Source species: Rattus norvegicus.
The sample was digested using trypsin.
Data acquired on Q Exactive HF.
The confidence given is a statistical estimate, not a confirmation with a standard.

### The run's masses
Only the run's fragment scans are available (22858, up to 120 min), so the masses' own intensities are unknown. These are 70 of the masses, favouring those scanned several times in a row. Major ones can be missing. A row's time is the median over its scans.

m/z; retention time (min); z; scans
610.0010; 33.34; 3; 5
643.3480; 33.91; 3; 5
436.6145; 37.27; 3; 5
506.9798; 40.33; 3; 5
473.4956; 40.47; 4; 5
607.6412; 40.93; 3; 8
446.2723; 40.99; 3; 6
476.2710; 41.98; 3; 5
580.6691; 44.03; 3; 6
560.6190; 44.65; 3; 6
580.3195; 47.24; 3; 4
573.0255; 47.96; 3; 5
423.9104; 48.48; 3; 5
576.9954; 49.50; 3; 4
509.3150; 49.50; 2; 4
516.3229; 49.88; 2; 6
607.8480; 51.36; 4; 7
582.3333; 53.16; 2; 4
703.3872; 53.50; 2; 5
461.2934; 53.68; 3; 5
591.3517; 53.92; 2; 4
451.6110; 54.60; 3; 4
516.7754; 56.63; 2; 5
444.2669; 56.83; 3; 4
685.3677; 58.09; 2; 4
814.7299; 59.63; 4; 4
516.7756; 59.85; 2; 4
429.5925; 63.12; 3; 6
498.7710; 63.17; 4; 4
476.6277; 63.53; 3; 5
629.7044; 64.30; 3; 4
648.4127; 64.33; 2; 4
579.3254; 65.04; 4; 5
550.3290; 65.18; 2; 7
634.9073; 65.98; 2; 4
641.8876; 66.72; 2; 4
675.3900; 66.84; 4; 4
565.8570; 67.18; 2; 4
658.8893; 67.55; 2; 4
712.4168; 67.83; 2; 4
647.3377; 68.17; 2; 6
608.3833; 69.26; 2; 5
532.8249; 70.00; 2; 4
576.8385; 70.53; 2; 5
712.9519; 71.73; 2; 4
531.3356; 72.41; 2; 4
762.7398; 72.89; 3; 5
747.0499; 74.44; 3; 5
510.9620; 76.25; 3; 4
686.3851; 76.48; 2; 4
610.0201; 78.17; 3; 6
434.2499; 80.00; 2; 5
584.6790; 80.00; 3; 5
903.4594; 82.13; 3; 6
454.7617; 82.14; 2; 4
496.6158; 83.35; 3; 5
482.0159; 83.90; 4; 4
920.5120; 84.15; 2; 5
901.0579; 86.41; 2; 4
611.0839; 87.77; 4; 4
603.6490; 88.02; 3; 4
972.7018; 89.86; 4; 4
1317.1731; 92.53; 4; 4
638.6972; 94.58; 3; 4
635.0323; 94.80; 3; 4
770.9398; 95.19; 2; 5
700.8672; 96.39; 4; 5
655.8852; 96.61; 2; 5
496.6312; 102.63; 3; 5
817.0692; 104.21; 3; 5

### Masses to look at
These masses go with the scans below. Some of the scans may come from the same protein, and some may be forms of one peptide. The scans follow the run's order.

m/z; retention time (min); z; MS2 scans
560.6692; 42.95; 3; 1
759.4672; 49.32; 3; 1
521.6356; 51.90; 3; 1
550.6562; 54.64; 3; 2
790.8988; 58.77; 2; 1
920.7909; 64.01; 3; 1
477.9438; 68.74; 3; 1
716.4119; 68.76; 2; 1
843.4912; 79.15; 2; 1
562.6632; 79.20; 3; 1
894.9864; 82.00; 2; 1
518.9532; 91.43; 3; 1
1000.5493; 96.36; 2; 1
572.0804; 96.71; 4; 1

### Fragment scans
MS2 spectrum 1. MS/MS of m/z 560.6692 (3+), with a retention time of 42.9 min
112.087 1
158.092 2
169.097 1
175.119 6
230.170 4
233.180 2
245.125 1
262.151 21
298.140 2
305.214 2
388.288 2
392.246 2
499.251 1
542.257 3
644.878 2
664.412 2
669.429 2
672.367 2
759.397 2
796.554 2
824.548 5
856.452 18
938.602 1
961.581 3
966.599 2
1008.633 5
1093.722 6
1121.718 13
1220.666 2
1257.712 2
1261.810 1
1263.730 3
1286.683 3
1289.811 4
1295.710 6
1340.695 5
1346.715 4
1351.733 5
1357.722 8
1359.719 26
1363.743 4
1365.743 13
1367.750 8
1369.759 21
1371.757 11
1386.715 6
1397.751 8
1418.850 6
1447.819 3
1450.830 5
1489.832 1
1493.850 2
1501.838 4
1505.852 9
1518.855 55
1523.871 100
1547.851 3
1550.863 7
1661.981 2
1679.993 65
Annotated peaks: 112.087 R-NH3 immonium, 158.092 y(1)-NH3, 175.119 y(1), 245.125 y(2)-NH3, 262.151 y(2), 305.214 tag ion, 392.246 b(1), 542.257 y(5)-NH3, 644.878 y(9)^2+, 672.367 y(6), 759.397 y(7), 796.554 a(2), 824.548 b(2), 856.452 y(8), 1008.633 b(4), 1093.722 a(5), 1121.718 b(5), 1261.810 a(7), 1289.811 b(7), 1418.850 b(8), 1679.993 prec
Peptide candidates:
1. [TMTpro]-SK[TMTpro]PSLPAESR: confident, 99%

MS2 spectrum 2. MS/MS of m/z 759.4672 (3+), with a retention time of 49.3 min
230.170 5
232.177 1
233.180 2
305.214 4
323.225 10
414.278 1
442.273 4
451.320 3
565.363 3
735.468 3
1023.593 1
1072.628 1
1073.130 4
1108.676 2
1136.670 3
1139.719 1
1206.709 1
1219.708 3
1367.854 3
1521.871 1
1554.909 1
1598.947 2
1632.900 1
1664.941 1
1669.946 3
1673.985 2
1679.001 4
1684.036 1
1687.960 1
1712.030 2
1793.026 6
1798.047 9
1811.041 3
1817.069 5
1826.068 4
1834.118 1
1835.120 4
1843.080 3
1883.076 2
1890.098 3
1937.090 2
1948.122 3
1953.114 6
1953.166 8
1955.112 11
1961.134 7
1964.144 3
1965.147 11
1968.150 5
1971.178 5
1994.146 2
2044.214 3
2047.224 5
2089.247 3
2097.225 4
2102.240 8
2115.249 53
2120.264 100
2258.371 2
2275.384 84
Annotated peaks: none
Peptide candidates: no confident match

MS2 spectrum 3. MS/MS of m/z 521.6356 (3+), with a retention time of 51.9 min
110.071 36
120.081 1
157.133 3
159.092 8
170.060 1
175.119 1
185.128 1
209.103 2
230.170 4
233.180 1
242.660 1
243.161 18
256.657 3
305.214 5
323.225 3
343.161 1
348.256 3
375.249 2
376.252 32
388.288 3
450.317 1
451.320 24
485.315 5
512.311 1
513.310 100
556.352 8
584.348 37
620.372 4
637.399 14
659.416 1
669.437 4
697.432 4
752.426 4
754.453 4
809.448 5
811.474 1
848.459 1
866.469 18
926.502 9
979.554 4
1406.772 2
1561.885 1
Annotated peaks: 110.071 H immonium, 157.133 internal AL-CO, 159.092 W immonium, 185.128 internal AL, 209.103 internal HA, 305.214 tag ion, 343.161 internal LGGD, 348.256 a(1), 376.252 b(1), 451.320 y(1), 485.315 a(2), 513.310 b(2), 556.352 a(3), 584.348 b(3), 620.372 y(2)-NH3, 637.399 y(2), 669.437 a(4), 697.432 b(4), 752.426 y(3), 754.453 b(5), 809.448 y(4), 811.474 b(6), 848.459 y(5)-H2O, 866.469 y(5), 926.502 b(7), 979.554 y(6)
Peptide candidates:
1. [TMTpro]-AHALGGDWK[TMTpro]: confident, 99%

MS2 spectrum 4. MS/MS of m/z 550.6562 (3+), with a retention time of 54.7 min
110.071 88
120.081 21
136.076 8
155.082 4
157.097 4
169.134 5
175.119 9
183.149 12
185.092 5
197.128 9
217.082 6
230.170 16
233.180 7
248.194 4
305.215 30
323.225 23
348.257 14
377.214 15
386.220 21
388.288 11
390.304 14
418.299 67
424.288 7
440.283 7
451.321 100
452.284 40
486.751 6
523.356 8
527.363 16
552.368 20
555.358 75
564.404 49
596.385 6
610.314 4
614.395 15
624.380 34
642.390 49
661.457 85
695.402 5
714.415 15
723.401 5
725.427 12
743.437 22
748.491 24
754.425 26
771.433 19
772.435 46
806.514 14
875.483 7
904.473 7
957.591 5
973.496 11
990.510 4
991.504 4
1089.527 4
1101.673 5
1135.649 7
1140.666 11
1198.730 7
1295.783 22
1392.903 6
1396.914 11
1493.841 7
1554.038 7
Annotated peaks: 110.071 H immonium, 157.097 internal SP-CO, 185.092 internal SP, 217.082 internal SE, 305.215 tag ion, 377.214 b(4)-H2O^2+, 386.220 b(4)^2+, 390.304 a(1), 418.299 b(1), 451.321 y(1), 527.363 a(2), 555.358 b(2), 564.404 y(2), 614.395 a(3), 624.380 b(3)-H2O, 642.390 b(3), 661.457 y(3), 743.437 a(4), 748.491 y(4), 771.433 b(4)
Peptide candidates:
1. [TMTpro]-IHSEMSPLK[TMTpro]: confident, 99%

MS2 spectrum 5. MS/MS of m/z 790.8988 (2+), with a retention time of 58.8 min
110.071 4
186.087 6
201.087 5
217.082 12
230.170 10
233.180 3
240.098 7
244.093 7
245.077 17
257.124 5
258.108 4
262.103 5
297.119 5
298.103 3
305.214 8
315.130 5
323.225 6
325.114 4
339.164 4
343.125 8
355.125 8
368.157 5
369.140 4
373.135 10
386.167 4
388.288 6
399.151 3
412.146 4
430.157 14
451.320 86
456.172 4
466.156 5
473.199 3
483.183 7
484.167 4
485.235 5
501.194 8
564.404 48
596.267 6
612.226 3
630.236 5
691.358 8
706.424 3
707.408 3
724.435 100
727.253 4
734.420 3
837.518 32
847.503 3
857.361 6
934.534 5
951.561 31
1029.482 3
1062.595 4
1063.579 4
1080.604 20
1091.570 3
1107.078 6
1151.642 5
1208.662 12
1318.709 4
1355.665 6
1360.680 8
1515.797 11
Annotated peaks: 186.087 internal QG, 201.087 internal AE, 217.082 a(2), 240.098 internal EQ-H2O, 244.093 internal EN, 245.077 b(2), 257.124 internal QGA, 258.108 internal EQ, 297.119 internal EQG-H2O, 305.214 tag ion, 315.130 internal EQG, 355.125 b(3)-H2O, 373.135 b(3), 386.167 internal EQGA, 412.146 b(4)-H2O, 430.157 b(4), 451.320 y(1), 473.199 a(5), 483.183 b(5)-H2O, 484.167 b(5)-NH3, 501.194 b(5), 564.404 y(2), 612.226 b(6)-H2O, 630.236 b(6), 706.424 y(3)-H2O, 707.408 y(3)-NH3, 724.435 y(3), 727.253 b(7)-NH3, 837.518 y(4), 857.361 b(8), 934.534 y(5)-NH3, 951.561 y(5), 1062.595 y(6)-H2O, 1063.579 y(6)-NH3, 1080.604 y(6), 1151.642 y(7), 1208.662 y(8), 1318.709 y(9)-H2O
Peptide candidates:
1. DEQGAENLC[Carbamidomethyl]IK[TMTpro]: confident, 99%

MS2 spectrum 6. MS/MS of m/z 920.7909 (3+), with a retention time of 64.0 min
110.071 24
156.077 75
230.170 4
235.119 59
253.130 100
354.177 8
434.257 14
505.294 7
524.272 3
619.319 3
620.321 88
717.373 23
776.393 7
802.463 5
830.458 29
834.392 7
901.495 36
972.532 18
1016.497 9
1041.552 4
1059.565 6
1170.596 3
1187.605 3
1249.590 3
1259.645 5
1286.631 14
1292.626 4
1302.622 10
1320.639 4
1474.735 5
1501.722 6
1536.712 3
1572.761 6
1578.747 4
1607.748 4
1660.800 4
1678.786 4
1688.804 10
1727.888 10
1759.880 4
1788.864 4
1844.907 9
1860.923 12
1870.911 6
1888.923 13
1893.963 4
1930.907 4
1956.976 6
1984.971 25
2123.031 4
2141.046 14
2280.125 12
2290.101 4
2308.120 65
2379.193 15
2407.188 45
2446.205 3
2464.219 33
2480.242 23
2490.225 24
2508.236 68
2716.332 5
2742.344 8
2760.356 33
Annotated peaks: 110.071 H immonium, 156.077 y(1), 235.119 y(2)-H2O, 253.130 y(2), 354.177 y(3), 434.257 b(1), 505.294 b(2), 524.272 internal PPEVT, 620.321 b(3), 717.373 b(4), 776.393 y(7), 802.463 a(5), 830.458 b(5), 901.495 b(6), 972.532 b(7), 1041.552 b(8)-H2O, 1059.565 b(8), 1170.596 b(9)-H2O, 1259.645 b(10), 1286.631 y(11), 1474.735 b(12), 1501.722 y(13), 1572.761 y(14), 1727.888 b(14), 1930.907 y(18), 1956.976 a(16), 1984.971 b(16), 2123.031 y(20)-H2O, 2141.046 y(20), 2280.125 a(19), 2290.101 b(19)-H2O, 2308.120 b(19), 2379.193 a(20), 2407.188 b(20), 2480.242 a(21), 2490.225 b(21)-H2O, 2508.236 b(21), 2760.356 prec
Peptide candidates:
1. [TMTpro]-EADPLAASEASQPRPC[Carbamidomethyl]PPEVTPH: confident, 99%

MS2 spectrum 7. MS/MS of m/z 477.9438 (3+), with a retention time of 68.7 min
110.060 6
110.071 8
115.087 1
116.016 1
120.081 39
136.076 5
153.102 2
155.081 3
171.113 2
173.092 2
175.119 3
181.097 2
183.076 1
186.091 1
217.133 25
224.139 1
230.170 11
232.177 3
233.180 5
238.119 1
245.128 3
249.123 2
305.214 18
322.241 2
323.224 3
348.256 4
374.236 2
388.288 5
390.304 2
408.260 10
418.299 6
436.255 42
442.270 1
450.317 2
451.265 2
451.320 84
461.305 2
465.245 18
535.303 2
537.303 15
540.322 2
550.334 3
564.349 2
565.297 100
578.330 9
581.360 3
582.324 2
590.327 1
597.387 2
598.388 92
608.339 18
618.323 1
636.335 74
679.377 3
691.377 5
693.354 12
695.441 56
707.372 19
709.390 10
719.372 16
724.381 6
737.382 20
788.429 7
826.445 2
Annotated peaks: 120.081 F immonium, 155.081 internal AT-H2O, 173.092 internal AT, 217.133 internal PF-CO, 245.128 internal PF, 305.214 tag ion, 408.260 a(1), 436.255 b(1), 451.320 y(1), 537.303 a(2), 565.297 b(2), 581.360 y(2)-NH3, 598.388 y(2), 608.339 a(3), 618.323 b(3)-H2O, 636.335 b(3), 695.441 y(3), 709.390 a(4), 719.372 b(4)-H2O, 737.382 b(4)
Peptide candidates:
1. [TMTpro]-MEATPFK[TMTpro]: confident, 99%

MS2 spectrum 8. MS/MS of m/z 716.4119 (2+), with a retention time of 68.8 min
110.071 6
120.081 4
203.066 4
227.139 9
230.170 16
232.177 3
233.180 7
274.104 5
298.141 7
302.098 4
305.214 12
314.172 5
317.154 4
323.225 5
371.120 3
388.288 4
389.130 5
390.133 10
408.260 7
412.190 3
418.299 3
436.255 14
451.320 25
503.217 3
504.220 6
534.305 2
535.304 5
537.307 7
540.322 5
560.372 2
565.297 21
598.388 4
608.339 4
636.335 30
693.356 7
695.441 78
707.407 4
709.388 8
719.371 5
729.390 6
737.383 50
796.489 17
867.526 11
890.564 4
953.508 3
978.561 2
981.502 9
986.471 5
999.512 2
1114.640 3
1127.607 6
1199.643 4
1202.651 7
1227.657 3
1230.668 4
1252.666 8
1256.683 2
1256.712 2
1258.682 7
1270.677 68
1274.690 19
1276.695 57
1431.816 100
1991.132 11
Same neutral mass as scan 7, in a different charge state and at about the same time. Shared peaks include scan 7's b(1), b(2), b(3), b(4), y(1), y(2) and y(3).
Annotated peaks: 120.081 F immonium, 305.214 tag ion, 408.260 a(1), 436.255 b(1), 451.320 y(1), 537.307 a(2), 565.297 b(2), 598.388 y(2), 608.339 a(3), 636.335 b(3), 695.441 y(3), 707.407 prec-H2O^2+, 709.388 a(4), 719.371 b(4)-H2O, 737.383 b(4), 796.489 y(4), 867.526 y(5), 953.508 a(6), 978.561 y(6)-H2O, 981.502 b(6), 1431.816 prec
Peptide candidates:
1. [TMTpro]-MEATPFK[TMTpro]: confident, 99%

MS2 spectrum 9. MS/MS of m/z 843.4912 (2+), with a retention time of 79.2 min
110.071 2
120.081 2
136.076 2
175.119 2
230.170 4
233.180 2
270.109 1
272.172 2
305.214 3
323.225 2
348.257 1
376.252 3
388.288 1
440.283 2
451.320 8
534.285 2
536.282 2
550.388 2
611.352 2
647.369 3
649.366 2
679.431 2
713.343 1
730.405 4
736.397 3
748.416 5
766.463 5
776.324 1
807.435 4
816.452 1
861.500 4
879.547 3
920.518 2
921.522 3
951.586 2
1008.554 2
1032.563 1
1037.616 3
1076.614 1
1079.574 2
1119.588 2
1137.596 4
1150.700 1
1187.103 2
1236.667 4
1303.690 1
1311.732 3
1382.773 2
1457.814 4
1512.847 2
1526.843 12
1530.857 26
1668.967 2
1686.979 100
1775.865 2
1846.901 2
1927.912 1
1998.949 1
Annotated peaks: 305.214 tag ion, 348.257 a(1), 376.252 b(1), 451.320 y(1), 536.282 b(2), 550.388 y(2), 649.366 b(3), 679.431 y(3), 736.397 b(4), 766.463 y(4), 807.435 b(5), 879.547 y(5), 920.518 b(6), 1037.616 y(7), 1150.700 y(8)
Peptide candidates:
1. [TMTpro]-AC[Carbamidomethyl]LSALSEVK[TMTpro]: confident, 99%

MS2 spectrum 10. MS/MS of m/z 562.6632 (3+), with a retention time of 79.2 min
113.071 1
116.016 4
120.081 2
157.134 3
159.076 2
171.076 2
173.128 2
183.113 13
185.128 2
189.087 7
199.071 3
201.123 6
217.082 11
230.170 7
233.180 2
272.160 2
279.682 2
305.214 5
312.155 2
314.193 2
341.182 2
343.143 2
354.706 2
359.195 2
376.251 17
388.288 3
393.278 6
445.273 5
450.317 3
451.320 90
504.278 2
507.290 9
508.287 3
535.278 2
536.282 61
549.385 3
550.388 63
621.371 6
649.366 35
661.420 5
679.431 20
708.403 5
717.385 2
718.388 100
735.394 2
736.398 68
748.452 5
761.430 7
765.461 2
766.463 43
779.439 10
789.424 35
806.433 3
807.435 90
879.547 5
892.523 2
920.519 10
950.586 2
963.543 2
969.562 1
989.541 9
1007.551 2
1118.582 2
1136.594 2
Same neutral mass as scan 9, in a different charge state and at about the same time. The peaks in common include that scan's b(4), b(5), b(6), y(1), y(2), y(3), y(4) and y(5).
Annotated peaks: 157.134 internal AL-CO, 159.076 internal SA, 173.128 internal LS-CO, 183.113 internal LS-H2O, 185.128 internal AL, 189.087 internal SE-CO, 199.071 internal SE-H2O, 201.123 internal LS, 217.082 internal SE, 272.160 internal LSA, 305.214 tag ion, 359.195 internal SALS, 376.251 b(1), 451.320 y(1), 508.287 a(2), 536.282 b(2), 550.388 y(2), 621.371 a(3), 649.366 b(3), 661.420 y(3)-H2O, 679.431 y(3), 708.403 a(4), 718.388 b(4)-H2O, 736.398 b(4), 748.452 y(4)-H2O, 766.463 y(4), 779.439 a(5), 789.424 b(5)-H2O, 807.435 b(5), 879.547 y(5), 892.523 a(6), 920.519 b(6), 950.586 y(6), 989.541 b(7)-H2O, 1007.551 b(7), 1118.582 b(8)-H2O, 1136.594 b(8)
Peptide candidates:
1. [TMTpro]-AC[Carbamidomethyl]LSALSEVK[TMTpro]: confident, 99%

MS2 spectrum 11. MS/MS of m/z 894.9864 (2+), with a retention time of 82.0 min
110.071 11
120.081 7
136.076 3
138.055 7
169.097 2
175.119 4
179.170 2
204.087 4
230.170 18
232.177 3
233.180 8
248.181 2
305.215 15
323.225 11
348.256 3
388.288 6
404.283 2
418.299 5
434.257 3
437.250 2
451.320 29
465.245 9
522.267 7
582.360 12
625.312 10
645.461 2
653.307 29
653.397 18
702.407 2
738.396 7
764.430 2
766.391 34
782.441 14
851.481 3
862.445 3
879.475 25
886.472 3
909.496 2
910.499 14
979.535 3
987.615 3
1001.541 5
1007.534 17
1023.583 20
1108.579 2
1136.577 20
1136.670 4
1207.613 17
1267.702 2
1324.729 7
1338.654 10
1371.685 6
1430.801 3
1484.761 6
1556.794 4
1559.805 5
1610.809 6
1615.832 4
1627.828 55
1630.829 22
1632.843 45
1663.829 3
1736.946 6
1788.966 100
Annotated peaks: 305.215 tag ion, 437.250 a(1), 451.320 y(1), 465.245 b(1), 522.267 b(2), 582.360 y(2), 625.312 a(3), 653.307 b(3), 653.397 y(3), 738.396 a(4), 764.430 y(4)-H2O, 766.391 b(4), 782.441 y(4), 851.481 a(5), 879.475 b(5), 886.472 prec-NH3^2+, 910.499 y(5), 979.535 a(6), 1007.534 b(6), 1023.583 y(6), 1108.579 a(7), 1136.577 b(7), 1136.670 y(7), 1207.613 b(8), 1267.702 y(8), 1324.729 y(9), 1338.654 b(9), 1788.966 prec
Peptide candidates:
1. [TMTpro]-C[Carbamidomethyl]GMILQEAMK[TMTpro]: confident, 99%

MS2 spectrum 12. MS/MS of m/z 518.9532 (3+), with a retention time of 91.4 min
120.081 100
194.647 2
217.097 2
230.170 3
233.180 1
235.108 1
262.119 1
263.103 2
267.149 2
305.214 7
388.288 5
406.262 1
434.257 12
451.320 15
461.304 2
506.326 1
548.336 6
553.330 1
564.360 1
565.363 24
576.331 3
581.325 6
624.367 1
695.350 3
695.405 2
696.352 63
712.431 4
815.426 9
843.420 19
Annotated peaks: 120.081 F immonium, 235.108 internal FD-CO, 262.119 internal FN, 263.103 internal FD, 305.214 tag ion, 406.262 a(1), 434.257 b(1), 451.320 y(1), 548.336 y(2)-NH3, 553.330 a(2), 565.363 y(2), 581.325 b(2), 695.405 y(3)-NH3, 696.352 b(3), 712.431 y(3), 815.426 a(4), 843.420 b(4)
Peptide candidates:
1. [TMTpro]-EFDFFNK[TMTpro]: confident, 99%

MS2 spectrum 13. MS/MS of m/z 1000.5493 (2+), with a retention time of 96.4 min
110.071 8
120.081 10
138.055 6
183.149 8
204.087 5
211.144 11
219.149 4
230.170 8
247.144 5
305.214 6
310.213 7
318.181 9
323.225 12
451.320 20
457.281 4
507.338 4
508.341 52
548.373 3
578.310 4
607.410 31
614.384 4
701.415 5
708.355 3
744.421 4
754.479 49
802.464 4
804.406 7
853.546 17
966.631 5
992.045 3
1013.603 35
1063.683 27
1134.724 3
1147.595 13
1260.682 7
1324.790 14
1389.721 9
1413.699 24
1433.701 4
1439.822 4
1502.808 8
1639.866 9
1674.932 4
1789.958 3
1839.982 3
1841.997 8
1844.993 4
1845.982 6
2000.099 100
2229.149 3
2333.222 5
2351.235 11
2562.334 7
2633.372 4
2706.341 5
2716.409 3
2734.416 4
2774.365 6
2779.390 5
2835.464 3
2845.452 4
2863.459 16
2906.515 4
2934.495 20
Annotated peaks: none
Peptide candidates: unknown

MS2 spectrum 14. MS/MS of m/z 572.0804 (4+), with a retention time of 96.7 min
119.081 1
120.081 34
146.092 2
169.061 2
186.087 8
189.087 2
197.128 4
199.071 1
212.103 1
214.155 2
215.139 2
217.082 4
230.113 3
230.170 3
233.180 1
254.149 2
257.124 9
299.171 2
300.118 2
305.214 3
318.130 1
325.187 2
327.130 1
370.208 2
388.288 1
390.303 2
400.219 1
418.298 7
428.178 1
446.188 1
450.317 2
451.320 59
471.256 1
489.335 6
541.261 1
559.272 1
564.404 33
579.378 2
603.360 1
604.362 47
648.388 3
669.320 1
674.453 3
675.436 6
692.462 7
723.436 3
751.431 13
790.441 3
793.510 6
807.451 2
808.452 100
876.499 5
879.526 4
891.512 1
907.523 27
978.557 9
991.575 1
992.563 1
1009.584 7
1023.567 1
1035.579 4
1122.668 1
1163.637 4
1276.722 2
Annotated peaks: 120.081 F immonium, 186.087 internal GQ, 189.087 internal TD-CO, 197.128 internal LT-H2O, 199.071 internal TD-H2O, 212.103 internal TQ-H2O, 215.139 internal LT, 217.082 internal TD, 230.113 internal TQ, 257.124 internal AGQ, 299.171 internal GQL, 300.118 internal TDT-H2O, 305.214 tag ion, 318.130 internal TDT, 370.208 internal AGQL, 390.303 a(1), 400.219 internal GQLT, 418.298 b(1), 446.188 internal TDTQ, 451.320 y(1), 489.335 b(2), 564.404 y(2), 604.362 b(3), 674.453 y(3)-H2O, 675.436 y(3)-NH3, 692.462 y(3), 723.436 a(4), 751.431 b(4), 790.441 b(5)-H2O, 793.510 y(4), 808.452 b(5), 879.526 a(6), 891.512 y(5)-NH3, 907.523 b(6), 978.557 b(7), 991.575 y(6)-H2O, 992.563 y(6)-NH3, 1009.584 y(6), 1035.579 b(8), 1122.668 y(7), 1163.637 b(9), 1276.722 b(10)
Peptide candidates:
1. [TMTpro]-LADFGVAGQLTDTQIK[TMTpro]: confident, 99%

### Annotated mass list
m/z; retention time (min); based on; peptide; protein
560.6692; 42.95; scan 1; [TMTpro]-SK[TMTpro]PSLPAESR; Srsf4
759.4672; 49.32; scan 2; unassigned; -
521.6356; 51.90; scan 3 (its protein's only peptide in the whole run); [TMTpro]-AHALGGDWK[TMTpro]; Nol9 (rests on one peptide)
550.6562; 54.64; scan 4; [TMTpro]-IHSEMSPLK[TMTpro]; Pi4ka
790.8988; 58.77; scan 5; DEQGAENLC[Carbamidomethyl]IK[TMTpro]; Pi4ka
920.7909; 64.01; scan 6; [TMTpro]-EADPLAASEASQPRPC[Carbamidomethyl]PPEVTPH; Pi4ka
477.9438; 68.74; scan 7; [TMTpro]-MEATPFK[TMTpro]; Pi4ka
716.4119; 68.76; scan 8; [TMTpro]-MEATPFK[TMTpro]; Pi4ka
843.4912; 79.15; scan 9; [TMTpro]-AC[Carbamidomethyl]LSALSEVK[TMTpro]; Pi4ka
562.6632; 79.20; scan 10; [TMTpro]-AC[Carbamidomethyl]LSALSEVK[TMTpro]; Pi4ka
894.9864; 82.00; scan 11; [TMTpro]-C[Carbamidomethyl]GMILQEAMK[TMTpro]; Pi4ka
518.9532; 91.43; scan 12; [TMTpro]-EFDFFNK[TMTpro]; Pi4ka
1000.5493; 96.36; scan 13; unassigned; -
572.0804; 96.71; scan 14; [TMTpro]-LADFGVAGQLTDTQIK[TMTpro]; Stk24

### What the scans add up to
- Scans 4, 5, 6, 7, 8, 9, 10, 11 and 12: 7 peptides of Phosphatidylinositol 4-kinase alpha (Pi4ka, O08662). These scans cover residues 418-426, 445-455, 1055-1064, 1267-1289, 1728-1734, 1754-1763 and 2002-2008 of its 2096 residues.